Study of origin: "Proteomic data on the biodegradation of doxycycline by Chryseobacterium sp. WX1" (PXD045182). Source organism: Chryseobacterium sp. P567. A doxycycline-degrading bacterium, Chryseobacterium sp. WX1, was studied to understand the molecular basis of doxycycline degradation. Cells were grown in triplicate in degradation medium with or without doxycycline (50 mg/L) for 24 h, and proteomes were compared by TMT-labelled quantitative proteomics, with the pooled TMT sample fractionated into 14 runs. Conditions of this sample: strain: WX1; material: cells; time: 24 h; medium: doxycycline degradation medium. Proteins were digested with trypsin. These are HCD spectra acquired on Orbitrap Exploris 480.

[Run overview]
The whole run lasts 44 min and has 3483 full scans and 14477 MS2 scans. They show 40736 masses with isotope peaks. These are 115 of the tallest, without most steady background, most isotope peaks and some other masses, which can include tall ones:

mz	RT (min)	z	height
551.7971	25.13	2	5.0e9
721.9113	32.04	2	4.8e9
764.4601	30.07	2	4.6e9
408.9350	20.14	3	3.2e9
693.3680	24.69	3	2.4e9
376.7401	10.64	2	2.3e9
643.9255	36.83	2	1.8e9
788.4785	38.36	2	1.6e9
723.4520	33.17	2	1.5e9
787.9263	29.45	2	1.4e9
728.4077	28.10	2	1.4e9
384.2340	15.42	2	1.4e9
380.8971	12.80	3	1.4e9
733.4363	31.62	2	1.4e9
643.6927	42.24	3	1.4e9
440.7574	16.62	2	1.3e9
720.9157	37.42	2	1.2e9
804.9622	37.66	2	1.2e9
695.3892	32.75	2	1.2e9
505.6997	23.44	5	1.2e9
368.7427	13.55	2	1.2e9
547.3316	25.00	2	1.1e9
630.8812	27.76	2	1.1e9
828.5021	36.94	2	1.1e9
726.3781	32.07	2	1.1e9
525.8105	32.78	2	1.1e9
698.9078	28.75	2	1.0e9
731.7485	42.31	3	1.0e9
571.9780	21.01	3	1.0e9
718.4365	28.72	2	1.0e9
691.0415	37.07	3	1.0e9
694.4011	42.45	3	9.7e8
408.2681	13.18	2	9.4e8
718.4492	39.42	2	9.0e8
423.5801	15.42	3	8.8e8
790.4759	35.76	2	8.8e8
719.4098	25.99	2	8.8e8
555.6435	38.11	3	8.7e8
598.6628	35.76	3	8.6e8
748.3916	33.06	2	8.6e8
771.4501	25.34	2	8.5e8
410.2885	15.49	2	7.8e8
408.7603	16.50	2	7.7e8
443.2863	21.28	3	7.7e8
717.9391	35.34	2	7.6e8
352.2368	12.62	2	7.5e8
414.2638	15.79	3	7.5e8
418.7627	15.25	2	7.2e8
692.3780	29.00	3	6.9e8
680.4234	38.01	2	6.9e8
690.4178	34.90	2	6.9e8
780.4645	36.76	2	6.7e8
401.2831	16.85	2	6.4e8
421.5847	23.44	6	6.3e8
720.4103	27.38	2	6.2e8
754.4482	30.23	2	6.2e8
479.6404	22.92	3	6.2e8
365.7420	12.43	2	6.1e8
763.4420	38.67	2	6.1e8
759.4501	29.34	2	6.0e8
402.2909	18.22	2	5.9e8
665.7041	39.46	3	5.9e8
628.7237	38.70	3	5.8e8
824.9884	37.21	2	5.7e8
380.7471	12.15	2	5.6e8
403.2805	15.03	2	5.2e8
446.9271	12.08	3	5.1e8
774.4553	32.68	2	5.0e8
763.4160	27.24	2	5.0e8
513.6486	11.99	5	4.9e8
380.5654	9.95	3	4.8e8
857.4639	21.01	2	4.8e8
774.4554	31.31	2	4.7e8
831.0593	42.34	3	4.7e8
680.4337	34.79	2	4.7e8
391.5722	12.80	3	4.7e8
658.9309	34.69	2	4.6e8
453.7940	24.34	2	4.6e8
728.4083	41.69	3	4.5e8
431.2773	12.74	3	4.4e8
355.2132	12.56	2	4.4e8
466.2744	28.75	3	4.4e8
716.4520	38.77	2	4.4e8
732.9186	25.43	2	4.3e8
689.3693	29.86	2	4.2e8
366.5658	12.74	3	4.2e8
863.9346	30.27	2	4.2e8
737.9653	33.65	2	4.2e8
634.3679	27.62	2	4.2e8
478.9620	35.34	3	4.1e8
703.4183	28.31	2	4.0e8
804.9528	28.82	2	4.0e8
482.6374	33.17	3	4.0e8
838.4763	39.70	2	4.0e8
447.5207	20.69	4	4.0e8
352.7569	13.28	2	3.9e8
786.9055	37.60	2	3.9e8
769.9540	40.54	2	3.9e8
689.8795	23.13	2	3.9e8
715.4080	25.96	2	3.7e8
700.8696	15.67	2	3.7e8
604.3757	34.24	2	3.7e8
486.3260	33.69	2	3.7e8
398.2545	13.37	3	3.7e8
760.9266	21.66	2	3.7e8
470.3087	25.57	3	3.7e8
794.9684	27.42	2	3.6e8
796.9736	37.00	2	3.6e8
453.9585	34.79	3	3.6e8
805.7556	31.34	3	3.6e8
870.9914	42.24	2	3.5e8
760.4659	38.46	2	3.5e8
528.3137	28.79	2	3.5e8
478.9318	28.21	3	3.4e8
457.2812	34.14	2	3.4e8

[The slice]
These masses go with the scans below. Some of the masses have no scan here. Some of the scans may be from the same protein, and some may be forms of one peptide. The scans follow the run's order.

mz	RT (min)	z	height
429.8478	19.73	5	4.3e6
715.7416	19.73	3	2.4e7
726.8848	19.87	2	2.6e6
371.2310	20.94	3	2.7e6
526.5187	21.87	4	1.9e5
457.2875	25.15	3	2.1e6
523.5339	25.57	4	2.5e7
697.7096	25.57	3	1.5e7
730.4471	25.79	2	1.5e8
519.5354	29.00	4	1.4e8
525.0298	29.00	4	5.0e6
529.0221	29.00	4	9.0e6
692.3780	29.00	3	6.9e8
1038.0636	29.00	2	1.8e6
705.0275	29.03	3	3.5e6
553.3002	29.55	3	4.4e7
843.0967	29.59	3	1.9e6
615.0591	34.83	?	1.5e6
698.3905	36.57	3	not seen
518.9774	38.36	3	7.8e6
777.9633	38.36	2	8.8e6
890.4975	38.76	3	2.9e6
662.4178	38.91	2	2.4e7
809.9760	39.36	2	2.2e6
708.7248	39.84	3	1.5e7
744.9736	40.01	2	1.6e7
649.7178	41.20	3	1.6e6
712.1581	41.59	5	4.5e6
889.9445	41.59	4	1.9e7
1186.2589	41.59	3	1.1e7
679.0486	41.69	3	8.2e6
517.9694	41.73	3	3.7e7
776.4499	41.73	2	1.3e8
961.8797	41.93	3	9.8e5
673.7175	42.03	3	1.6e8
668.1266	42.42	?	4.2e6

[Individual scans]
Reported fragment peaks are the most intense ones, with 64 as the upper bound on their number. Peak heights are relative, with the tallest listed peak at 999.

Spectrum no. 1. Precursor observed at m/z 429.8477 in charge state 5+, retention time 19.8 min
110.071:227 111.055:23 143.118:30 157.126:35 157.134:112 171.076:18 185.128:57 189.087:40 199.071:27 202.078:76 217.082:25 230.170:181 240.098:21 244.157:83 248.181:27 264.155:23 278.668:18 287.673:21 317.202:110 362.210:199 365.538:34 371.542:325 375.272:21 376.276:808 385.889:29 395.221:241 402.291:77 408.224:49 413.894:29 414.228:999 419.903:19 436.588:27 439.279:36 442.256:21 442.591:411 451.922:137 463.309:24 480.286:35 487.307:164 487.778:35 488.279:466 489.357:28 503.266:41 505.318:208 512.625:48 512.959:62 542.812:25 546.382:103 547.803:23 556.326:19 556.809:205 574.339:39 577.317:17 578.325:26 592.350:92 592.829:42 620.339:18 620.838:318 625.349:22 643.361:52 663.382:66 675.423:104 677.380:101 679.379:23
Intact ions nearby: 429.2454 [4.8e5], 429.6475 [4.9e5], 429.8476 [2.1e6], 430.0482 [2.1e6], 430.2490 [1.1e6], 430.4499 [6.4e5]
Hits:
1. (+229.16)-SADK(+229.16)DHAGIISSEK(+229.16), 98%
Ions assigned: 110.071 -> Imm-H; 189.087 -> SE-CO internal; 199.071 -> SE-H2O internal; 217.082 -> SE internal; 230.170 -> whole tag; 244.157 -> y(2)-H2O++; 287.673 -> y(3)-H2O++; 317.202 -> b(1); 371.542 -> b(6)+++; 376.276 -> y(1); 395.221 -> b(7)+++; 414.228 -> b(8)+++; 451.922 -> b(9)+++; 487.307 -> y(2)-H2O; 488.279 -> b(5)++; 503.266 -> b(3); 505.318 -> y(2); 547.803 -> b(6)-H2O++; 556.809 -> b(6)++; 574.339 -> y(3)-H2O; 592.350 -> y(3); 620.838 -> b(8)++; 677.380 -> b(9)++; 679.379 -> y(4)

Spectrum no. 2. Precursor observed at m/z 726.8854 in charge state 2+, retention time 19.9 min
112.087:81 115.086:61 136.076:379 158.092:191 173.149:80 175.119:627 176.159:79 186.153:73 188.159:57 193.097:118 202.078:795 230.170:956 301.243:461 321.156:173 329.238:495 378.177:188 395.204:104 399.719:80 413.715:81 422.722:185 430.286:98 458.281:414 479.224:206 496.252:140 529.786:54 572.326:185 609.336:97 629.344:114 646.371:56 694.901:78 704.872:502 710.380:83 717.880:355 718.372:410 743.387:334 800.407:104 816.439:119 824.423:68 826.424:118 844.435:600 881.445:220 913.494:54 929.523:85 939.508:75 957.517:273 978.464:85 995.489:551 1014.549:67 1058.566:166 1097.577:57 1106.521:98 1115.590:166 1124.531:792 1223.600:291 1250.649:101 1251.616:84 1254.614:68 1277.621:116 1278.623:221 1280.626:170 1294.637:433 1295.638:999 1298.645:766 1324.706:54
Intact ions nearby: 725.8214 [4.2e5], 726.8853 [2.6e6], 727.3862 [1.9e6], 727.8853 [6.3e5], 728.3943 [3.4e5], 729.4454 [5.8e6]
Hits:
1. (+229.16)-VENGNTITGYR, 99%
Ions assigned: 112.087 -> Imm-R-NH3; 136.076 -> Imm-Y; 158.092 -> y(1)-NH3; 175.119 -> y(1); 230.170 -> whole tag; 301.243 -> a(1); 321.156 -> y(2)-NH3; 329.238 -> b(1); 378.177 -> y(3)-NH3; 395.204 -> y(3); 430.286 -> a(2); 458.281 -> b(2); 479.224 -> y(4)-NH3; 496.252 -> y(4); 572.326 -> b(3); 609.336 -> y(5); 629.344 -> b(4); 710.380 -> y(6); 717.880 -> precursor-H2O++; 718.372 -> precursor-NH3++; 743.387 -> b(5); 816.439 -> a(6); 824.423 -> y(7); 826.424 -> b(6)-H2O; 844.435 -> b(6); 881.445 -> y(8); 929.523 -> a(7); 939.508 -> b(7)-H2O; 957.517 -> b(7); 978.464 -> y(9)-NH3; 995.489 -> y(9); 1058.566 -> b(8); 1097.577 -> b(9)-H2O; 1106.521 -> y(10)-H2O; 1115.590 -> b(9); 1124.531 -> y(10)

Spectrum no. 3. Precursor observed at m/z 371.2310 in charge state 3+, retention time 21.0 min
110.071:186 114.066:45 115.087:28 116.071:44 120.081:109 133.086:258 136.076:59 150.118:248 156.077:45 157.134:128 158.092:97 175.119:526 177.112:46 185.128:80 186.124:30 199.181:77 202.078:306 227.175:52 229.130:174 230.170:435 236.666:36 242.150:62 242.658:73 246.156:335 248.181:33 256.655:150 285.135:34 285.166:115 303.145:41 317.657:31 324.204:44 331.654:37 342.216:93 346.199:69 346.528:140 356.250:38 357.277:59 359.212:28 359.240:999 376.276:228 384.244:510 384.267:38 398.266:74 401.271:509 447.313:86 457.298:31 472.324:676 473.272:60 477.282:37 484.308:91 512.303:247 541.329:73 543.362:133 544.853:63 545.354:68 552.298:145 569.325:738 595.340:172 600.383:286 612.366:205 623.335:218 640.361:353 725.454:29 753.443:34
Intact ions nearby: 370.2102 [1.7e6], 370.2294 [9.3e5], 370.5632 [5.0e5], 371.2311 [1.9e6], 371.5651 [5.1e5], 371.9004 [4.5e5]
Hits:
1. (+229.16)-PGQGAILAR, 99%
Ions assigned: 157.134 -> AI-CO internal; 158.092 -> y(1)-NH3; 175.119 -> y(1); 185.128 -> AI internal; 199.181 -> IL-CO internal; 227.175 -> IL internal; 229.130 -> y(2)-NH3; 230.170 -> whole tag; 236.666 -> y(4)++; 242.150 -> GAI internal; 246.156 -> y(2); 342.216 -> y(3)-NH3; 356.250 -> a(2); 359.240 -> y(3); 384.244 -> b(2); 472.324 -> y(4); 484.308 -> a(3); 512.303 -> b(3); 541.329 -> a(4); 543.362 -> y(5); 552.298 -> b(4)-NH3; 569.325 -> b(4); 600.383 -> y(6); 612.366 -> a(5); 623.335 -> b(5)-NH3; 640.361 -> b(5); 725.454 -> a(6); 753.443 -> b(6)

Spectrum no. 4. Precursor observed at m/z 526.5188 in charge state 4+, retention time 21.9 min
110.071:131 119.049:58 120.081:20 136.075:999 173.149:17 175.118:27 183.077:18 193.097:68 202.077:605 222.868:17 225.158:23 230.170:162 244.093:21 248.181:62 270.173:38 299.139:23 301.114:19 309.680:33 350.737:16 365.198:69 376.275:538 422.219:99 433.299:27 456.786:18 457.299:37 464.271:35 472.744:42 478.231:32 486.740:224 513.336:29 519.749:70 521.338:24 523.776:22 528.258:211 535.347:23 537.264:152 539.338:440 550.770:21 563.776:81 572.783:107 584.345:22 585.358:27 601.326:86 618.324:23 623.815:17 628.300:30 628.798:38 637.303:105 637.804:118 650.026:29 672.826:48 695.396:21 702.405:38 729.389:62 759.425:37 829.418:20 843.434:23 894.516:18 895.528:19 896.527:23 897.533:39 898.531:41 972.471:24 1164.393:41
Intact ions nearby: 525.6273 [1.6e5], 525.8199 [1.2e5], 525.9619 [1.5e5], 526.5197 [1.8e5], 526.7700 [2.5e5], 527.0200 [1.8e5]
Hits:
1. (+229.16)-FSHQNETAEAGYYK(+229.16), 99%
Ions assigned: 110.071 -> Imm-H; 120.081 -> Imm-F; 136.075 -> Imm-Y; 230.170 -> whole tag; 244.093 -> NE internal; 270.173 -> y(2)++; 365.198 -> b(4)++; 376.275 -> y(1); 422.219 -> b(5)++; 464.271 -> b(2); 478.231 -> b(6)-NH3++; 486.740 -> b(6)++; 528.258 -> b(7)-H2O++; 537.264 -> b(7)++; 539.338 -> y(2); 563.776 -> b(8)-H2O++; 572.783 -> b(8)++; 601.326 -> b(3); 628.300 -> b(9)-H2O++; 628.798 -> b(9)-H2O++ isotope; 637.303 -> b(9)++; 637.804 -> b(9)++ isotope; 672.826 -> b(10)++; 702.405 -> y(3); 729.389 -> b(4); 759.425 -> y(4); 843.434 -> b(5); 972.471 -> b(6)

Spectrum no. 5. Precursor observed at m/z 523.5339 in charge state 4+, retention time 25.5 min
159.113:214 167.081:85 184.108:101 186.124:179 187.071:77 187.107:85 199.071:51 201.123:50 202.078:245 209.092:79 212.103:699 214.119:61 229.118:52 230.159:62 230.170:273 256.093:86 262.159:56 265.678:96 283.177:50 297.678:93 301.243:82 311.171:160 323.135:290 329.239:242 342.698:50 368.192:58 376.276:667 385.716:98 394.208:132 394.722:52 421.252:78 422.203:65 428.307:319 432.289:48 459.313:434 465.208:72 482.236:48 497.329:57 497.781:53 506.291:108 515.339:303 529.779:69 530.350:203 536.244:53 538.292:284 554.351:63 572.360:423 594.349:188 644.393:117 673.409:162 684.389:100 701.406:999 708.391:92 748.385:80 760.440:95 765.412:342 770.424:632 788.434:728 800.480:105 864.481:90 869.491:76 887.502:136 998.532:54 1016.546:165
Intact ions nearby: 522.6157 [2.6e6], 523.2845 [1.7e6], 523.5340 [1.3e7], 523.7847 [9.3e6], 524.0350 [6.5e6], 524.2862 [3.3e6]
Hits:
1. (+229.16)-VVSGESVEPNVGNAM(+15.99)K(+229.16), 99%
Ions assigned: 159.113 -> VS-CO internal; 184.108 -> PN-CO internal; 186.124 -> NV-CO internal; 187.071 -> GE internal; 187.107 -> VS internal; 201.123 -> VE-CO internal; 212.103 -> PN internal; 214.119 -> NV internal; 229.118 -> VE internal; 230.159 -> y(2)-CH4SO++; 230.170 -> whole tag; 262.159 -> y(2)++; 265.678 -> y(3)-CH4SO++; 297.678 -> y(3)++; 301.243 -> a(1); 311.171 -> PNV internal; 329.239 -> b(1); 368.192 -> PNVG internal; 376.276 -> y(1); 428.307 -> b(2); 459.313 -> y(2)-CH4SO; 482.236 -> PNVGN internal; 497.329 -> b(3)-H2O; 506.291 -> y(8)-CH4SO++; 515.339 -> b(3); 529.779 -> y(8)-NH3++; 530.350 -> y(3)-CH4SO; 538.292 -> y(8)++; 554.351 -> b(4)-H2O; 572.360 -> b(4); 594.349 -> y(3); 644.393 -> y(4)-CH4SO; 673.409 -> a(5); 701.406 -> b(5); 708.391 -> y(4); 748.385 -> y(5)-NH3; 760.440 -> a(6); 765.412 -> y(5); 770.424 -> b(6)-H2O; 788.434 -> b(6); 800.480 -> y(6)-CH4SO; 864.481 -> y(6); 869.491 -> b(7)-H2O; 887.502 -> b(7); 998.532 -> b(8)-H2O; 1016.546 -> b(8)

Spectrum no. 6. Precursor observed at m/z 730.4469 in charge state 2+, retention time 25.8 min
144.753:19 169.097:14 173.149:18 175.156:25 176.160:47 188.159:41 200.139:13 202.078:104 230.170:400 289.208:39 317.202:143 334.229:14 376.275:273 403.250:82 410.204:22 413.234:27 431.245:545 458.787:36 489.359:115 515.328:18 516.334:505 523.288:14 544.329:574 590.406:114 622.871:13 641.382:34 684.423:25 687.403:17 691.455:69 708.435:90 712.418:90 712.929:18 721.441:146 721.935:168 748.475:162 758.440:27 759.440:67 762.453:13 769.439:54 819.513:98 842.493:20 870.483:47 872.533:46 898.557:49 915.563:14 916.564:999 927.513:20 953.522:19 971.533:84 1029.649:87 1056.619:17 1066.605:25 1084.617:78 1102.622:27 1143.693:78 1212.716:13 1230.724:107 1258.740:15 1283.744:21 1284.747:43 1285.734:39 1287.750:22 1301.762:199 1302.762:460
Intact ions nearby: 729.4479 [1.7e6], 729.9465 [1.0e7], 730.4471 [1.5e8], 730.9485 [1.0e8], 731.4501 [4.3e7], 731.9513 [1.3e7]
Hits:
1. (+229.16)-SNLPAGTTLK(+229.16), 99%
Ions assigned: 169.097 -> PA internal; 230.170 -> whole tag; 289.208 -> a(1); 317.202 -> b(1); 376.275 -> y(1); 403.250 -> a(2); 413.234 -> b(2)-H2O; 431.245 -> b(2); 458.787 -> y(7)++; 489.359 -> y(2); 515.328 -> y(8)++; 516.334 -> a(3); 544.329 -> b(3); 590.406 -> y(3); 641.382 -> b(4); 684.423 -> a(5); 691.455 -> y(4); 712.418 -> b(5); 721.441 -> precursor-H2O++; 721.935 -> precursor-NH3++; 748.475 -> y(5); 769.439 -> b(6); 819.513 -> y(6); 842.493 -> a(7); 870.483 -> b(7); 898.557 -> y(7)-H2O; 916.564 -> y(7); 953.522 -> b(8)-H2O; 971.533 -> b(8); 1029.649 -> y(8); 1056.619 -> a(9); 1066.605 -> b(9)-H2O; 1084.617 -> b(9); 1143.693 -> y(9)

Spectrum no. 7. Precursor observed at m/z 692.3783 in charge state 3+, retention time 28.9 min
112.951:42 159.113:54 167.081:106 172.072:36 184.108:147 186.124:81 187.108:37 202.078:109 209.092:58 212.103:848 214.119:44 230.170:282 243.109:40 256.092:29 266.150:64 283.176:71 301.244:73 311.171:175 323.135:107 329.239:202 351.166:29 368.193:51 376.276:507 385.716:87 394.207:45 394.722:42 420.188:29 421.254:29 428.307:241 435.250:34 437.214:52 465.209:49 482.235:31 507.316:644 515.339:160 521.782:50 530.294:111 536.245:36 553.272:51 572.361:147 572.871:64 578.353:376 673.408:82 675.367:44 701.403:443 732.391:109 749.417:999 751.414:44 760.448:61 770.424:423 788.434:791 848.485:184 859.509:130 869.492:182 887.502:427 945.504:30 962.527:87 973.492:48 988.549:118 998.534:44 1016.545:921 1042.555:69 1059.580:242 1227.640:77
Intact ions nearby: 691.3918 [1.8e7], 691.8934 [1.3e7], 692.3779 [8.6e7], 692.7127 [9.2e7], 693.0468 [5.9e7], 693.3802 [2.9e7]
Compared with scan 5, the neutral mass is about 15.99 Da lighter. Recurring here: that scan's b(2), b(3), b(4), b(5), b(6), b(7), b(8) and y(1). Shifted by that mass, divided by the ion's charge: scan 5's y(3) to 578.353, y(5) to 749.417, y(6) to 848.485, y(8)++ to 530.294.
Hits:
1. (+229.16)-VVSGESVEPNVGNAMK(+229.16), 99%
Ions assigned: 159.113 -> VS-CO internal; 172.072 -> GN internal; 184.108 -> PN-CO internal; 186.124 -> NV-CO internal; 187.108 -> VS internal; 212.103 -> PN internal; 214.119 -> NV internal; 230.170 -> whole tag; 243.109 -> GNA internal; 301.244 -> a(1); 311.171 -> PNV internal; 329.239 -> b(1); 368.193 -> PNVG internal; 376.276 -> y(1); 428.307 -> b(2); 482.235 -> PNVGN internal; 507.316 -> y(2); 515.339 -> b(3); 521.782 -> y(8)-NH3++; 530.294 -> y(8)++; 553.272 -> PNVGNA internal; 572.361 -> b(4); 578.353 -> y(3); 673.408 -> a(5); 675.367 -> y(4)-NH3; 701.403 -> b(5); 732.391 -> y(5)-NH3; 749.417 -> y(5); 770.424 -> b(6)-H2O; 788.434 -> b(6); 848.485 -> y(6); 859.509 -> a(7); 869.492 -> b(7)-H2O; 887.502 -> b(7); 945.504 -> y(7)-NH3; 962.527 -> y(7); 988.549 -> a(8); 998.534 -> b(8)-H2O; 1016.545 -> b(8); 1042.555 -> y(8)-NH3; 1059.580 -> y(8); 1227.640 -> b(10)

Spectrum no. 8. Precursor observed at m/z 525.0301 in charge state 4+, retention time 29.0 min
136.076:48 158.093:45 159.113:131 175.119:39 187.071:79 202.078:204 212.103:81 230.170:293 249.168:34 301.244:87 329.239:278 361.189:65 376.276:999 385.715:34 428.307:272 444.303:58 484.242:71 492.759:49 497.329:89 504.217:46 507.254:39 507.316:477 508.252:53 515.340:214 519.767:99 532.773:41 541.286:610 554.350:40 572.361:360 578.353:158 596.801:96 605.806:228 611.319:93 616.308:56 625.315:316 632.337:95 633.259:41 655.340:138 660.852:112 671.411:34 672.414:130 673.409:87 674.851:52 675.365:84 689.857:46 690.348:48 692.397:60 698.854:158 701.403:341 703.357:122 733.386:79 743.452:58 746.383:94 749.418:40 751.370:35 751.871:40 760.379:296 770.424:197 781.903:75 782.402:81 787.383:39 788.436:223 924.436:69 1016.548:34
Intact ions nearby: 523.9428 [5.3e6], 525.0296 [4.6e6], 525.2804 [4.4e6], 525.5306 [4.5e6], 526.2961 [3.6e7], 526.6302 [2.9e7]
Hits: no peptide assigned

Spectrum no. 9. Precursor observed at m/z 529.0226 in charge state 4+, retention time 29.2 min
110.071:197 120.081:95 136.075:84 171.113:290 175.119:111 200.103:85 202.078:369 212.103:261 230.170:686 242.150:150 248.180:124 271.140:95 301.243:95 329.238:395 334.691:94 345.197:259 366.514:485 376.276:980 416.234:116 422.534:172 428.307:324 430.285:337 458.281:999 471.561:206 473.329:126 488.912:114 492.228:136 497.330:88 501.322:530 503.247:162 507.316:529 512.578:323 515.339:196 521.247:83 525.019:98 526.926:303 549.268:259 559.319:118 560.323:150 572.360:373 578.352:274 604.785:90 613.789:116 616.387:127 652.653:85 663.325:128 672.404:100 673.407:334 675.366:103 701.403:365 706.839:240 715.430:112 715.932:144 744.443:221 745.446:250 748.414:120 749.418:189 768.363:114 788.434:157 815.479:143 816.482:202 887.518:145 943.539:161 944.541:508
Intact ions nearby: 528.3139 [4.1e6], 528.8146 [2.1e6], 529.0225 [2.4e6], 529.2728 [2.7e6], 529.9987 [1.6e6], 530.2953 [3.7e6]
Relative to scan 7, the neutral mass is about 37.95 Da heavier. Shared peaks include scan 7's b(3), b(4), b(5), b(6), y(1), y(2), y(3) and y(5).
Hits:
1. (+229.16)-VVSGESVEPNVGNAMK(+229.16) with a calcium ion in place of two protons (+37.947 Da) (unlocalised), 90%
Ions assigned: 230.170 -> whole tag; 271.140 -> NVG internal; 301.243 -> a(1); 329.238 -> b(1); 376.276 -> y(1); 416.234 -> y(6)-NH3++; 428.307 -> b(2); 497.330 -> b(3)-H2O; 507.316 -> y(2); 515.339 -> b(3); 572.360 -> b(4); 578.352 -> y(3); 604.785 -> y(9)-H2O++; 613.789 -> y(9)++; 663.325 -> y(10)++; 673.407 -> a(5); 675.366 -> y(4)-NH3; 701.403 -> b(5); 706.839 -> y(11)++; 749.418 -> y(5); 788.434 -> b(6)

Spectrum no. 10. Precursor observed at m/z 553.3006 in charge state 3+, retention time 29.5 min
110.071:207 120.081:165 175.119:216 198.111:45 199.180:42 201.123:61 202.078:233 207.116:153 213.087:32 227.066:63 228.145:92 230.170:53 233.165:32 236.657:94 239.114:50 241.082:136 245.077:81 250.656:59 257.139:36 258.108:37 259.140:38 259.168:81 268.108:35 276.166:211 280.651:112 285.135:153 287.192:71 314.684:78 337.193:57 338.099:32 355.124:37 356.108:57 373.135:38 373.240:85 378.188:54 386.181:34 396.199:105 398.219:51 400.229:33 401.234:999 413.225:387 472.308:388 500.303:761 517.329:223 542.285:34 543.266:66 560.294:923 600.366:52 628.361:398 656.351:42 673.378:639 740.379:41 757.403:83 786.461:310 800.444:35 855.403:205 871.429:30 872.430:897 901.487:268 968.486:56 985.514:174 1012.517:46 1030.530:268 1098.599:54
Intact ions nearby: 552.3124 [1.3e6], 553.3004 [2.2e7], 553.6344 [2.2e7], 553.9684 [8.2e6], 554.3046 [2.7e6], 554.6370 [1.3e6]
Hits:
1. (+229.16)-GNVQEDLLFHTR, 99%
Ions assigned: 110.071 -> Imm-H; 120.081 -> Imm-F; 175.119 -> y(1); 198.111 -> y(3)-H2O++; 207.116 -> y(3)++; 227.066 -> ED-H2O internal; 230.170 -> whole tag; 239.114 -> HT internal; 245.077 -> ED internal; 257.139 -> FH-CO internal; 258.108 -> QE internal; 259.140 -> y(2)-NH3; 276.166 -> y(2); 280.651 -> y(4)++; 285.135 -> FH internal; 287.192 -> b(1); 337.193 -> y(5)++; 355.124 -> QED-H2O internal; 373.135 -> QED internal; 373.240 -> a(2); 386.181 -> FHT internal; 396.199 -> y(3)-NH3; 398.219 -> LFH internal; 401.234 -> b(2); 413.225 -> y(3); 472.308 -> a(3); 500.303 -> b(3); 542.285 -> y(4)-H2O; 543.266 -> y(4)-NH3; 560.294 -> y(4); 600.366 -> a(4); 628.361 -> b(4); 656.351 -> y(5)-NH3; 673.378 -> y(5); 740.379 -> b(5)-NH3; 757.403 -> b(5); 786.461 -> y(6); 855.403 -> b(6)-NH3; 872.430 -> b(6); 901.487 -> y(7); 968.486 -> b(7)-NH3; 985.514 -> b(7); 1012.517 -> y(8)-H2O; 1030.530 -> y(8); 1098.599 -> b(8)

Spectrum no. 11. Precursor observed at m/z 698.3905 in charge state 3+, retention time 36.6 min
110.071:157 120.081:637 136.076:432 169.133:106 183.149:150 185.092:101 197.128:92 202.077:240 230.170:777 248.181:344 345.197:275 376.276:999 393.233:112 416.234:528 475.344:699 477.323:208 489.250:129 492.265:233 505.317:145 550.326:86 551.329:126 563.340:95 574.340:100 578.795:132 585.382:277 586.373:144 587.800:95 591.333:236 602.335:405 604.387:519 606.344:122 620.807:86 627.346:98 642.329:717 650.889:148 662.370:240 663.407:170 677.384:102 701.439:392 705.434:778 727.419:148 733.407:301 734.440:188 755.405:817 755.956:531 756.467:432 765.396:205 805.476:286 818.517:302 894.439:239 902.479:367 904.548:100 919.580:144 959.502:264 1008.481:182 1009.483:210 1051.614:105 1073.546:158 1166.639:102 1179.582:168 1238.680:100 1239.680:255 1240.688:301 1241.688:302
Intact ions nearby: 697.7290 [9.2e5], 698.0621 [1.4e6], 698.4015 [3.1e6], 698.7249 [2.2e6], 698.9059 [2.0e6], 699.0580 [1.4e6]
Hits:
1. (+229.16)-ADPEIFGNTTLTEVK(+229.16), 70%
2. (+229.16)-ADPELFGNTTLTEVK(+229.16), 30%
Ions assigned (best match): 120.081 -> Imm-F; 230.170 -> whole tag; 376.276 -> y(1); 416.234 -> b(2); 475.344 -> y(2); 586.373 -> y(3)-H2O; 604.387 -> y(3); 642.329 -> b(4); 705.434 -> y(4); 818.517 -> y(5); 902.479 -> b(6); 959.502 -> b(7); 1073.546 -> b(8)

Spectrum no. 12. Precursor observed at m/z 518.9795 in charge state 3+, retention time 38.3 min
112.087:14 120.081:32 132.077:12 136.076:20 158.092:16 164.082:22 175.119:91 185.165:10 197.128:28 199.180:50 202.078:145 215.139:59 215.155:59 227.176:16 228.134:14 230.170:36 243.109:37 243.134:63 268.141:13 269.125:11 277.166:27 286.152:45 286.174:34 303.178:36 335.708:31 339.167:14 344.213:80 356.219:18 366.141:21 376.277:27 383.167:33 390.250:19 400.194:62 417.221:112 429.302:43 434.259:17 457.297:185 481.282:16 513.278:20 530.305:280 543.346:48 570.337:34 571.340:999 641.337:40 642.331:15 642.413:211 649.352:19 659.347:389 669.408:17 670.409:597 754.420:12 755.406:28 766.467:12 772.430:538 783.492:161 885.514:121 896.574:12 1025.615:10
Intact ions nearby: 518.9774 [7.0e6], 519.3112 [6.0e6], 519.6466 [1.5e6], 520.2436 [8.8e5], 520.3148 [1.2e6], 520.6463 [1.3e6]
Hits:
1. (+229.16)-GGINVLLEINQR, 90%
Ions assigned: 112.087 -> Imm-R-NH3; 158.092 -> y(1)-NH3; 175.119 -> y(1); 199.180 -> LL-CO internal; 215.139 -> LE-CO internal; 227.176 -> LL internal; 228.134 -> IN internal; 230.170 -> whole tag; 243.109 -> NQ internal; 243.134 -> LE internal; 286.152 -> y(2)-NH3; 303.178 -> y(2); 344.213 -> b(2); 356.219 -> LLE internal; 400.194 -> y(3)-NH3; 417.221 -> y(3); 429.302 -> a(3); 434.259 -> y(7)-H2O++; 457.297 -> b(3); 513.278 -> y(4)-NH3; 530.305 -> y(4); 543.346 -> a(4); 571.340 -> b(4); 641.337 -> y(5)-H2O; 642.413 -> a(5); 659.347 -> y(5); 670.409 -> b(5); 754.420 -> y(6)-H2O; 755.406 -> y(6)-NH3; 766.467 -> b(6)-NH3; 772.430 -> y(6); 783.492 -> b(6); 885.514 -> y(7); 896.574 -> b(7); 1025.615 -> b(8)

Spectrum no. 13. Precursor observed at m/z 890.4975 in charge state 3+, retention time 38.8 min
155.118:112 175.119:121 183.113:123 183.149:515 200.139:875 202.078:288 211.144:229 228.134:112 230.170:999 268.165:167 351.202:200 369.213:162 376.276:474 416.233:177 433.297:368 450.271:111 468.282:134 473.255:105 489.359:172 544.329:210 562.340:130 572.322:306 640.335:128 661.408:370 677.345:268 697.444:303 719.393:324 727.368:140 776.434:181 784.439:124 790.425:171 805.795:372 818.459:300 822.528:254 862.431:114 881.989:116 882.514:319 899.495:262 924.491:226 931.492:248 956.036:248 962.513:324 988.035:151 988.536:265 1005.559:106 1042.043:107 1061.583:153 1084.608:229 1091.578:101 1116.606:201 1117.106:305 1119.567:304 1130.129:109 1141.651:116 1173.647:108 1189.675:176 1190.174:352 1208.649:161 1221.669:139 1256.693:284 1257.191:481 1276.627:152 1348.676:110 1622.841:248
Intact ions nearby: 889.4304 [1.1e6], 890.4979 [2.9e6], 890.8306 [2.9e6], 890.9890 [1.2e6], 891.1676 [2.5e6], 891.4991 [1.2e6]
Hits:
1. NIPLGTVISC(+57.02)VEM(+15.99)K(+229.16)PGQGAILAR, 70%
Ions assigned: 175.119 -> y(1); 200.139 -> a(2); 228.134 -> b(2); 230.170 -> whole tag; 882.514 -> y(9); 899.495 -> y(15)-CH4SO++; 931.492 -> y(15)++; 956.036 -> y(16)-CH4SO++; 962.513 -> b(16)-H2O++; 988.035 -> y(16)++; 988.536 -> y(16)++ isotope; 1084.608 -> y(19)-CH4SO++; 1116.606 -> y(19)++; 1117.106 -> y(19)++ isotope; 1189.675 -> y(21)-CH4SO++; 1190.174 -> y(21)-CH4SO++ isotope; 1221.669 -> y(21)++

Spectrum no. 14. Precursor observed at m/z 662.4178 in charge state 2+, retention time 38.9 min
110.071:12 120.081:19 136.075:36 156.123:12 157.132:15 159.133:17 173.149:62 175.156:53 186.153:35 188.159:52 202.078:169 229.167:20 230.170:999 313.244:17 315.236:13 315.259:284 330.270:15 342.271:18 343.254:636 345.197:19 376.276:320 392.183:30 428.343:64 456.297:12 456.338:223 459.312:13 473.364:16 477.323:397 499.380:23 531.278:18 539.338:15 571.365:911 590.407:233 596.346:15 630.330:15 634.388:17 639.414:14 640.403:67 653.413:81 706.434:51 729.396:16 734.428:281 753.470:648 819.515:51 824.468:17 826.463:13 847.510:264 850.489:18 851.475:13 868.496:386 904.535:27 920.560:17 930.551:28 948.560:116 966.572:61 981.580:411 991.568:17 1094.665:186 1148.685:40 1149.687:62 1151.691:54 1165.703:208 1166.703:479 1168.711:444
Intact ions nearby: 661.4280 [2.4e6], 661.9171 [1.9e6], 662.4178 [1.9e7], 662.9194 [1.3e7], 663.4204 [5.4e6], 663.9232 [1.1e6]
Hits:
1. (+229.16)-LIDYLTK(+229.16), 99%
Ions assigned: 136.075 -> Imm-Y; 230.170 -> whole tag; 315.259 -> a(1); 343.254 -> b(1); 376.276 -> y(1); 392.183 -> IDY internal; 428.343 -> a(2); 456.338 -> b(2); 459.312 -> y(2)-H2O; 477.323 -> y(2); 571.365 -> b(3); 590.407 -> y(3); 653.413 -> precursor-H2O++; 706.434 -> a(4); 734.428 -> b(4); 753.470 -> y(4); 819.515 -> a(5); 847.510 -> b(5); 850.489 -> y(5)-H2O; 851.475 -> y(5)-NH3; 868.496 -> y(5); 920.560 -> a(6); 930.551 -> b(6)-H2O; 948.560 -> b(6); 981.580 -> y(6)

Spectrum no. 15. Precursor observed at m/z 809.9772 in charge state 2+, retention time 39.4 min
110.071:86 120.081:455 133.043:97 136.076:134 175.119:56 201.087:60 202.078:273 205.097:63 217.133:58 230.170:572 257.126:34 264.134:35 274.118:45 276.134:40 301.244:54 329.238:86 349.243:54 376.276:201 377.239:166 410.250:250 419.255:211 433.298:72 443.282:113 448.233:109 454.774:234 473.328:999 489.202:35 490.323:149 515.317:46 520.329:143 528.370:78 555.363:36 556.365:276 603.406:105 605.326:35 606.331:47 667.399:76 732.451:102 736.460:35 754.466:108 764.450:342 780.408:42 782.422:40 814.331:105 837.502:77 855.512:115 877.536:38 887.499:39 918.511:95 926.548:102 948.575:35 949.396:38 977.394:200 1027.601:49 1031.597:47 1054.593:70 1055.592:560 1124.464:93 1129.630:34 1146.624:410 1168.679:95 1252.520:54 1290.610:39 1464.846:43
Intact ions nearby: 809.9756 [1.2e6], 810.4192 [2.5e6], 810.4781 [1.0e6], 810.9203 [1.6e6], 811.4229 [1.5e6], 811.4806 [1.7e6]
Hits:
1. (+229.16)-FLLEGEIDPK(+229.16), 99%
Ions assigned: 120.081 -> Imm-F; 230.170 -> whole tag; 349.243 -> a(1); 376.276 -> y(1); 377.239 -> b(1); 473.328 -> y(2); 490.323 -> b(2); 603.406 -> b(3); 732.451 -> b(4); 887.499 -> y(6); 918.511 -> b(6); 1031.597 -> b(7); 1129.630 -> y(8); 1146.624 -> b(8)

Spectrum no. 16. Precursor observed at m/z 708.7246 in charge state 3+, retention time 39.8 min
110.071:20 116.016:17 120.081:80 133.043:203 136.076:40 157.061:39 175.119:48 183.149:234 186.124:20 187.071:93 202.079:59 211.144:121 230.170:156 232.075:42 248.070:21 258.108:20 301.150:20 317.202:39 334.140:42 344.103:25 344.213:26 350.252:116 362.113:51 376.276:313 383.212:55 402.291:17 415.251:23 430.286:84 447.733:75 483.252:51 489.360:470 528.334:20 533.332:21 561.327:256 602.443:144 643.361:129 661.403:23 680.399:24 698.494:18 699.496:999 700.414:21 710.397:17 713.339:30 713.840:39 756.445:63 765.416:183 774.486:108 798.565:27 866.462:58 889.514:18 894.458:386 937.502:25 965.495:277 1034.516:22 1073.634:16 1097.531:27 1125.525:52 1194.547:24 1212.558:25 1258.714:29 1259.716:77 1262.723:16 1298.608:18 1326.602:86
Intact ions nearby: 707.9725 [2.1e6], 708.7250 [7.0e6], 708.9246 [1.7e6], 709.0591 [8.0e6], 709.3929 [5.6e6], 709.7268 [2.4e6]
Hits:
1. (+229.16)-SLMFGEAC(+57.02)SNVPIIK(+229.16), 50%
2. (+229.16)-SLMFGEAC(+57.02)SNVPILK(+229.16), 50%
Ions assigned (best match): 120.081 -> Imm-F; 133.043 -> Imm-C(cam); 183.149 -> PI-CO internal; 187.071 -> GE internal; 211.144 -> PI internal; 230.170 -> whole tag; 232.075 -> AC(+57.02) internal; 248.070 -> C(+57.02)S internal; 258.108 -> GEA internal; 301.150 -> SNV internal; 317.202 -> b(1); 334.140 -> FGE internal; 344.103 -> C(+57.02)SN-H2O internal; 350.252 -> y(4)++; 362.113 -> C(+57.02)SN internal; 376.276 -> y(1); 402.291 -> a(2); 430.286 -> b(2); 489.360 -> y(2); 533.332 -> a(3); 561.327 -> b(3); 602.443 -> y(3); 699.496 -> y(4); 765.416 -> b(5); 798.565 -> y(5); 866.462 -> a(6); 894.458 -> b(6); 937.502 -> a(7); 965.495 -> b(7); 1097.531 -> a(8); 1125.525 -> b(8); 1194.547 -> b(9)-H2O; 1212.558 -> b(9); 1298.608 -> a(10); 1326.602 -> b(10)

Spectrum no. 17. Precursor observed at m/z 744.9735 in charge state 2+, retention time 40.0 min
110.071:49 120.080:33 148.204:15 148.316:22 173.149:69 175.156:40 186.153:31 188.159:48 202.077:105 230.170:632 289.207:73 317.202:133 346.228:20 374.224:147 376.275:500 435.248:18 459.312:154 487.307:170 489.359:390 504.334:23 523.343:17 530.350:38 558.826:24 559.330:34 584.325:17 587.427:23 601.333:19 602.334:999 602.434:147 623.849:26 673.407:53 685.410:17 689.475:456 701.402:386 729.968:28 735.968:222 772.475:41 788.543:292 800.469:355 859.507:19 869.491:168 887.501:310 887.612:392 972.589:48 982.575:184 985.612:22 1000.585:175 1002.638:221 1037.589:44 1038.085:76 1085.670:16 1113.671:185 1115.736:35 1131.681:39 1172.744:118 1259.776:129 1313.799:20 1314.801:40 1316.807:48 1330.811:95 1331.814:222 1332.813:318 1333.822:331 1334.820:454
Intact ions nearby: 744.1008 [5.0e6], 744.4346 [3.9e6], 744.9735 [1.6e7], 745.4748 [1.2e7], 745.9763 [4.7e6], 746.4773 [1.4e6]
Hits:
1. (+229.16)-SGIDVVSILK(+229.16), 99%
Ions assigned: 230.170 -> whole tag; 289.207 -> a(1); 317.202 -> b(1); 346.228 -> a(2); 374.224 -> b(2); 376.275 -> y(1); 459.312 -> a(3); 487.307 -> b(3); 489.359 -> y(2); 584.325 -> b(4)-H2O; 602.334 -> b(4); 673.407 -> a(5); 689.475 -> y(4); 701.402 -> b(5); 735.968 -> precursor-H2O++; 772.475 -> a(6); 788.543 -> y(5); 800.469 -> b(6); 859.507 -> a(7); 869.491 -> b(7)-H2O; 887.501 -> b(7); 887.612 -> y(6); 972.589 -> a(8); 982.575 -> b(8)-H2O; 985.612 -> y(7)-NH3; 1000.585 -> b(8); 1002.638 -> y(7); 1085.670 -> a(9); 1113.671 -> b(9); 1172.744 -> y(9)

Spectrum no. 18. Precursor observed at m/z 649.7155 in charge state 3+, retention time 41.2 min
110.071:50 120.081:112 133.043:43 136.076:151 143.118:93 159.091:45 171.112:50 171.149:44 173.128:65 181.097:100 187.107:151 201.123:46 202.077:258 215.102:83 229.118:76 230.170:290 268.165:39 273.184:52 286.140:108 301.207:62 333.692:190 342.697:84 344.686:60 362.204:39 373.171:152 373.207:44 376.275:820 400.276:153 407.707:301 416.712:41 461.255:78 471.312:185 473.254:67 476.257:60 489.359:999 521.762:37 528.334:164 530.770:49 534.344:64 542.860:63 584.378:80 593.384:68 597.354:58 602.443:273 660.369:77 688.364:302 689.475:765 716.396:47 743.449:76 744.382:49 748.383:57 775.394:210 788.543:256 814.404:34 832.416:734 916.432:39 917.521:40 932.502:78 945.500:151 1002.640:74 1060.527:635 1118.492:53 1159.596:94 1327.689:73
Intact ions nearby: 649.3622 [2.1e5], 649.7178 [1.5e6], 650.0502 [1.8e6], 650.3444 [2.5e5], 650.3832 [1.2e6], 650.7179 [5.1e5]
Compared with scan 17, the neutral mass is about 458.19 Da heavier. Recurring here: that scan's y(1), y(2), y(4), y(5) and y(7). Shifted by that mass: scan 17's b(1) to 775.394 (b(6) here), b(2) to 832.416 (b(7) here), b(3) to 945.500 (b(8) here), b(4) to 1060.527 (b(9) here), b(5) to 1159.596 (b(10) here).
Hits:
1. (+229.16)-AVAGC(+57.02)SGIDVVSILK(+229.16), 99%
Ions assigned: 133.043 -> Imm-C(cam); 143.118 -> VA-CO internal; 171.112 -> VA internal; 173.128 -> SI-CO internal; 187.107 -> VS internal; 201.123 -> SI internal; 215.102 -> DV internal; 229.118 -> ID internal; 230.170 -> whole tag; 286.140 -> GID internal; 301.207 -> b(1); 373.171 -> SGID internal; 376.275 -> y(1); 400.276 -> b(2); 471.312 -> b(3); 489.359 -> y(2); 528.334 -> b(4); 602.443 -> y(3); 660.369 -> a(5); 688.364 -> b(5); 689.475 -> y(4); 775.394 -> b(6); 788.543 -> y(5); 814.404 -> b(7)-H2O; 832.416 -> b(7); 945.500 -> b(8); 1002.640 -> y(7); 1060.527 -> b(9); 1159.596 -> b(10); 1327.689 -> b(12)-H2O

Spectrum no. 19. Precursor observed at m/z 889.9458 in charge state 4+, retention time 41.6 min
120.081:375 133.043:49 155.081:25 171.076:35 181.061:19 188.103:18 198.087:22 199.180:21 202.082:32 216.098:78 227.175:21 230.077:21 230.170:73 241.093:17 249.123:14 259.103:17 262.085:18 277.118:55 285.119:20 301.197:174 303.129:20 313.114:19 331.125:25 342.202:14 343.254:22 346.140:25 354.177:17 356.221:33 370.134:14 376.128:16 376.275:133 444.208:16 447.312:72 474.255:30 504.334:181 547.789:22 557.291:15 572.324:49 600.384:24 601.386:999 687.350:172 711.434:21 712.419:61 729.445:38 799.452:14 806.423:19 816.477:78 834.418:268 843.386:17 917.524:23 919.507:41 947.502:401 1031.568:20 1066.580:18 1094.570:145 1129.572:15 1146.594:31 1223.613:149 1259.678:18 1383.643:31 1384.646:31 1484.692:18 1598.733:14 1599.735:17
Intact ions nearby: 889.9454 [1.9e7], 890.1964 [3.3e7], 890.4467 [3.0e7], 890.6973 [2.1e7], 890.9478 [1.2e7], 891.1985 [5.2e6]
Hits:
1. (+229.16)-INDDFLFEC(+57.02)TNSQGNSILLDNTSQPGAK(+229.16), 99%
Ions assigned: 120.081 -> Imm-F; 133.043 -> Imm-C(cam); 155.081 -> PG internal; 188.103 -> TN-CO internal; 198.087 -> TN-H2O internal; 199.180 -> IL-CO internal; 202.082 -> NS internal; 216.098 -> TN internal; 227.175 -> IL internal; 230.077 -> ND internal; 230.170 -> whole tag; 241.093 -> GNS-H2O internal; 249.123 -> FE-CO internal; 259.103 -> GNS internal; 262.085 -> C(+57.02)T internal; 277.118 -> FE internal; 285.119 -> TNS-H2O internal; 301.197 -> y(4)++; 303.129 -> TNS internal; 313.114 -> DNT-H2O internal; 331.125 -> DNT internal; 342.202 -> LLD internal; 343.254 -> b(1); 354.177 -> QPGA internal; 376.128 -> C(+57.02)TN internal; 376.275 -> y(1); 444.208 -> LDNT internal; 447.312 -> y(2); 504.334 -> y(3); 572.324 -> b(3); 601.386 -> y(4); 687.350 -> b(4); 712.419 -> y(5)-NH3; 729.445 -> y(5); 799.452 -> y(6)-NH3; 806.423 -> a(5); 816.477 -> y(6); 834.418 -> b(5); 917.524 -> y(7); 919.507 -> a(6); 947.502 -> b(6); 1031.568 -> y(8); 1066.580 -> a(7); 1094.570 -> b(7); 1129.572 -> y(9)-NH3; 1146.594 -> y(9); 1223.613 -> b(8); 1259.678 -> y(10); 1383.643 -> b(9); 1384.646 -> b(9) isotope; 1484.692 -> b(10); 1598.733 -> b(11); 1599.735 -> b(11) isotope

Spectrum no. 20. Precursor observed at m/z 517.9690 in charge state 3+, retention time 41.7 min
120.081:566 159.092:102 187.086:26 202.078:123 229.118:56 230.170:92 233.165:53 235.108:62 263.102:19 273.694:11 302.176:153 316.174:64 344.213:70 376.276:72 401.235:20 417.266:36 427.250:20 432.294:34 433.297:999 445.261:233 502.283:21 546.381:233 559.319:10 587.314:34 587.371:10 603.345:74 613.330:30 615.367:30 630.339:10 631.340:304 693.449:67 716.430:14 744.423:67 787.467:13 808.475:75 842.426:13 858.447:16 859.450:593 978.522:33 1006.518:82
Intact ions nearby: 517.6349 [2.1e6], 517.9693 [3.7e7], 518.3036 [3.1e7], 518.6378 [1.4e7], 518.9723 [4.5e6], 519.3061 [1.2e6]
Hits:
1. (+229.16)-NTWIDFIGK(+229.16), 99%
Ions assigned: 120.081 -> Imm-F; 159.092 -> Imm-W; 229.118 -> ID internal; 230.170 -> whole tag; 235.108 -> DF-CO internal; 263.102 -> DF internal; 273.694 -> y(3)++; 344.213 -> b(1); 376.276 -> y(1); 417.266 -> a(2); 427.250 -> b(2)-H2O; 433.297 -> y(2); 445.261 -> b(2); 546.381 -> y(3); 603.345 -> a(3); 613.330 -> b(3)-H2O; 631.340 -> b(3); 693.449 -> y(4); 716.430 -> a(4); 744.423 -> b(4); 808.475 -> y(5); 842.426 -> b(5)-NH3; 859.450 -> b(5); 978.522 -> a(6); 1006.518 -> b(6)

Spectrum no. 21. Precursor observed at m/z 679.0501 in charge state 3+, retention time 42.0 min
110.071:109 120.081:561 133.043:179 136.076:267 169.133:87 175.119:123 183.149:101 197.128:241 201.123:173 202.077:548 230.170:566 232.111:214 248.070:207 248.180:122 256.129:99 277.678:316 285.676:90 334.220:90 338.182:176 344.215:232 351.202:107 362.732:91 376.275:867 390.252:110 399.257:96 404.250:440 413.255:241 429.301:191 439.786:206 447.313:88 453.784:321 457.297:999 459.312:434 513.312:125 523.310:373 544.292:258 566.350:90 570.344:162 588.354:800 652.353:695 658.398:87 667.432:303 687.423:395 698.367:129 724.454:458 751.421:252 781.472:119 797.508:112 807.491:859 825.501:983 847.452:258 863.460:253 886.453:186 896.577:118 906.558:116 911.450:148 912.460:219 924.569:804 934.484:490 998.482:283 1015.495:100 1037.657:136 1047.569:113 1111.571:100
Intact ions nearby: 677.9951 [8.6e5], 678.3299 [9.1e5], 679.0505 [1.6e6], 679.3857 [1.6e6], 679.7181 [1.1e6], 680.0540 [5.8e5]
Hits:
1. (+229.16)-NIPLGTVISC(+57.02)VEM(+15.99)K(+229.16), 99%
Ions assigned: 133.043 -> Imm-C(cam); 201.123 -> TV internal; 230.170 -> whole tag; 248.070 -> SC(+57.02) internal; 344.215 -> b(1); 376.275 -> y(1); 429.301 -> a(2); 457.297 -> b(2); 459.312 -> y(2)-CH4SO; 523.310 -> y(2); 588.354 -> y(3)-CH4SO; 652.353 -> y(3); 667.432 -> b(4); 687.423 -> y(4)-CH4SO; 724.454 -> b(5); 751.421 -> y(4); 797.508 -> a(6); 807.491 -> b(6)-H2O; 825.501 -> b(6); 847.452 -> y(5)-CH4SO; 896.577 -> a(7); 906.558 -> b(7)-H2O; 911.450 -> y(5); 924.569 -> b(7); 934.484 -> y(6)-CH4SO; 998.482 -> y(6); 1037.657 -> b(8); 1047.569 -> y(7)-CH4SO; 1111.571 -> y(7)

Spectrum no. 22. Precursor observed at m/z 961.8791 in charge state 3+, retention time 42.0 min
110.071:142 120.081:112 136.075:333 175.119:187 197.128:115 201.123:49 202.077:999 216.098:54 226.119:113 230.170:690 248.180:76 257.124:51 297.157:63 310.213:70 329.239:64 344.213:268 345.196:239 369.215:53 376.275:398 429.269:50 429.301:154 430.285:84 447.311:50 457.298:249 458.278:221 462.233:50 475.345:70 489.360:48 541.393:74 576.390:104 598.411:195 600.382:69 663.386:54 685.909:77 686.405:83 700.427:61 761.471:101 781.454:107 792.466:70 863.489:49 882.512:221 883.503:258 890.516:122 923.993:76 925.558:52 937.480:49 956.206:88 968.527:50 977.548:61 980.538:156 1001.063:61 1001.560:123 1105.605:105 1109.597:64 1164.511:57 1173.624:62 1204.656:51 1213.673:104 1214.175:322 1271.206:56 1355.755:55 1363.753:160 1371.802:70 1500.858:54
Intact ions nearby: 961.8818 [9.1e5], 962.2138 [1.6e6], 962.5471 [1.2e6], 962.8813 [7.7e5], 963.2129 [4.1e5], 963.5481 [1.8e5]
Relative to scan 21, this peptide measures about 848.49 Da heavier. Recurring here: scan 21's b(1) and b(2). Shifted by that mass: that scan's y(2) to 1371.802 (y(11) here), y(3) to 1500.858 (y(12) here).
Hits:
1. (+229.16)-NIPLGTVISC(+57.02)VEMK(+229.16)PGQ(+0.98)GAILAR, 85%
Ions assigned: 175.119 -> y(1); 230.170 -> whole tag; 344.213 -> b(1); 369.215 -> PLGT internal; 429.301 -> a(2); 457.298 -> b(2); 600.382 -> y(6); 686.405 -> y(11)++; 883.503 -> y(9); 923.993 -> y(15)++; 956.206 -> precursor-NH3+++; 980.538 -> y(16)++; 1001.063 -> b(14)++; 1001.560 -> b(14)++ isotope; 1214.175 -> y(21)++; 1371.802 -> y(11); 1500.858 -> y(12)

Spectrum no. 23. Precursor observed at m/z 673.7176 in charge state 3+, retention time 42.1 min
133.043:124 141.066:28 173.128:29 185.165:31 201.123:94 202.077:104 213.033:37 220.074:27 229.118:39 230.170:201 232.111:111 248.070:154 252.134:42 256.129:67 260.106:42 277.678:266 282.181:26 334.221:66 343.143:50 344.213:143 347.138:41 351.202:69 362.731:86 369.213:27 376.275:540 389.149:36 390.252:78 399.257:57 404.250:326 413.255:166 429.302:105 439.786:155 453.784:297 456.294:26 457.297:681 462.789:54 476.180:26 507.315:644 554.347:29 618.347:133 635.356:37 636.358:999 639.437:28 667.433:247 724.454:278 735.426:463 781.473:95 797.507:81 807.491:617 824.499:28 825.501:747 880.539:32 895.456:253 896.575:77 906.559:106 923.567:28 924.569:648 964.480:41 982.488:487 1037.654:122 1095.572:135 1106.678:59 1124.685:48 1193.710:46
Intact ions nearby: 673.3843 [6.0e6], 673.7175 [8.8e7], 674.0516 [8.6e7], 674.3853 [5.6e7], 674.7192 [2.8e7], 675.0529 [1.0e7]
Against scan 21, the neutral mass is about 16.00 Da lighter. Shared peaks include that scan's b(1), b(2), b(4), b(5), b(6), b(7), b(8) and y(1). Shifted by that mass: that scan's y(2) to 507.315, y(3) to 636.358, y(4) to 735.426, y(5) to 895.456, y(6) to 982.488.
Hits:
1. (+229.16)-NIPLGTVISC(+57.02)VEMK(+229.16), 99%
Ions assigned: 133.043 -> Imm-C(cam); 173.128 -> TV-CO internal; 201.123 -> TV internal; 220.074 -> SC(+57.02)-CO internal; 229.118 -> VE internal; 230.170 -> whole tag; 232.111 -> C(+57.02)V-CO internal; 248.070 -> SC(+57.02) internal; 260.106 -> C(+57.02)V internal; 344.213 -> b(1); 347.138 -> SC(+57.02)V internal; 369.213 -> PLGT internal; 376.275 -> y(1); 389.149 -> C(+57.02)VE internal; 429.302 -> a(2); 457.297 -> b(2); 476.180 -> SC(+57.02)VE internal; 507.315 -> y(2); 554.347 -> b(3); 618.347 -> y(3)-H2O; 636.358 -> y(3); 639.437 -> a(4); 667.433 -> b(4); 724.454 -> b(5); 735.426 -> y(4); 797.507 -> a(6); 807.491 -> b(6)-H2O; 825.501 -> b(6); 895.456 -> y(5); 896.575 -> a(7); 906.559 -> b(7)-H2O; 924.569 -> b(7); 964.480 -> y(6)-H2O; 982.488 -> y(6); 1037.654 -> b(8); 1095.572 -> y(7); 1106.678 -> b(9)-H2O; 1124.685 -> b(9)

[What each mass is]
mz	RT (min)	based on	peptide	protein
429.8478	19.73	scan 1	(+229.16)-SADK(+229.16)DHAGIISSEK(+229.16)	secD
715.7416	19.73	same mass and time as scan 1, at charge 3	(+229.16)-SADK(+229.16)DHAGIISSEK(+229.16)	secD
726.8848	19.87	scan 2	(+229.16)-VENGNTITGYR	Glycoside hydrolase family 92 protein (A0A411DSH4)
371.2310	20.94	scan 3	(+229.16)-PGQGAILAR	rplB
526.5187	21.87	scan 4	(+229.16)-FSHQNETAEAGYYK(+229.16)	Glycoside hydrolase family 92 protein (A0A411DSH4)
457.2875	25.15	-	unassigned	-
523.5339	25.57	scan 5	(+229.16)-VVSGESVEPNVGNAM(+15.99)K(+229.16)	rplB
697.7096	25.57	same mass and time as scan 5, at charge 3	(+229.16)-VVSGESVEPNVGNAM(+15.99)K(+229.16)	rplB
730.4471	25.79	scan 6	(+229.16)-SNLPAGTTLK(+229.16)	secD
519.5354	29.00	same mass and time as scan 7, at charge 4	(+229.16)-VVSGESVEPNVGNAMK(+229.16)	rplB
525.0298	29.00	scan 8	unassigned	-
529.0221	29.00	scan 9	(+229.16)-VVSGESVEPNVGNAMK(+229.16) + a calcium ion in place of two protons (+37.947 Da) (site open)	rplB
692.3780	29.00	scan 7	(+229.16)-VVSGESVEPNVGNAMK(+229.16)	rplB
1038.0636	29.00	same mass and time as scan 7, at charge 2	(+229.16)-VVSGESVEPNVGNAMK(+229.16)	rplB
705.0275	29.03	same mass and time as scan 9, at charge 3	(+229.16)-VVSGESVEPNVGNAMK(+229.16) and a calcium ion in place of two protons (+37.947 Da), position not fixed by the fragments	rplB
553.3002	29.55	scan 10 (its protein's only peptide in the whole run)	(+229.16)-GNVQEDLLFHTR	Uncharacterized protein (A0AAD0YXP6) (rests on one peptide)
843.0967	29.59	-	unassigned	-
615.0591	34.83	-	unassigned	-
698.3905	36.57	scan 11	(+229.16)-ADPEIFGNTTLTEVK(+229.16) (I or L uncertain)	secD
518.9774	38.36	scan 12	(+229.16)-GGINVLLEINQR	secD
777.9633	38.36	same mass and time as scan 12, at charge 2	(+229.16)-GGINVLLEINQR	secD
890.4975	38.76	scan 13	NIPLGTVISC(+57.02)VEM(+15.99)K(+229.16)PGQGAILAR (uncertain)	rplB, if the peptide is right
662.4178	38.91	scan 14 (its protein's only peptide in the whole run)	(+229.16)-LIDYLTK(+229.16)	Lipoprotein (A0A411DJB2) (rests on one peptide)
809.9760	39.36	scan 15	(+229.16)-FLLEGEIDPK(+229.16)	OsmC family peroxiredoxin (A0A411DNA5)
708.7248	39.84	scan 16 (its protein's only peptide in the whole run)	(+229.16)-SLMFGEAC(+57.02)SNVPIIK(+229.16) (I or L uncertain)	DUF2480 family protein (A0AAD1DWR0) (rests on one peptide)
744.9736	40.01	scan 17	(+229.16)-SGIDVVSILK(+229.16)	OsmC family peroxiredoxin (A0A411DNA5)
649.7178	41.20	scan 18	(+229.16)-AVAGC(+57.02)SGIDVVSILK(+229.16)	OsmC family peroxiredoxin (A0A411DNA5)
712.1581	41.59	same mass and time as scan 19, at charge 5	(+229.16)-INDDFLFEC(+57.02)TNSQGNSILLDNTSQPGAK(+229.16)	a variant or close relative of OsmC family peroxiredoxin (A0A411DNA5)
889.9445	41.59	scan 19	(+229.16)-INDDFLFEC(+57.02)TNSQGNSILLDNTSQPGAK(+229.16)	a variant or close relative of OsmC family peroxiredoxin (A0A411DNA5)
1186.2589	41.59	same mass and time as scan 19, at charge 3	(+229.16)-INDDFLFEC(+57.02)TNSQGNSILLDNTSQPGAK(+229.16)	a variant or close relative of OsmC family peroxiredoxin (A0A411DNA5)
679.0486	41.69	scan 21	(+229.16)-NIPLGTVISC(+57.02)VEM(+15.99)K(+229.16)	rplB
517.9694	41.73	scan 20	(+229.16)-NTWIDFIGK(+229.16)	secD
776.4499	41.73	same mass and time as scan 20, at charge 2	(+229.16)-NTWIDFIGK(+229.16)	secD
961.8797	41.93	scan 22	(+229.16)-NIPLGTVISC(+57.02)VEMK(+229.16)PGQ(+0.98)GAILAR	rplB
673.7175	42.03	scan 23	(+229.16)-NIPLGTVISC(+57.02)VEMK(+229.16)	rplB
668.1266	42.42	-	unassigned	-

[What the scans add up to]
- Scans 1, 6, 11, 12 and 20: 5 peptides of Multifunctional fusion protein (secD, A0A411DM27, Chryseobacterium indologenes). These scans cover residues 83-94, 149-163, 632-640, 747-756 and 760-773 of its 969 residues.
- Scans 2 and 4: 2 peptides of Glycoside hydrolase family 92 protein (EU348_19895, A0A411DSH4, Chryseobacterium indologenes). These scans cover residues 135-148 and 203-213 of its 765 residues.
- Scans 3, 5, 7, 9, 21, 22 and 23: 4 peptides of Large ribosomal subunit protein uL2 (rplB, A0A1N7MVM2, Chryseobacterium gambrini). These scans cover residues 116-131 and 134-156 of its 273 residues. Scan 13 may belong here too.
- Scans 15, 17, 18 and 19: 4 peptides of OsmC family peroxiredoxin (EU348_11915, A0A411DNA5, Chryseobacterium indologenes) or of its close relatives.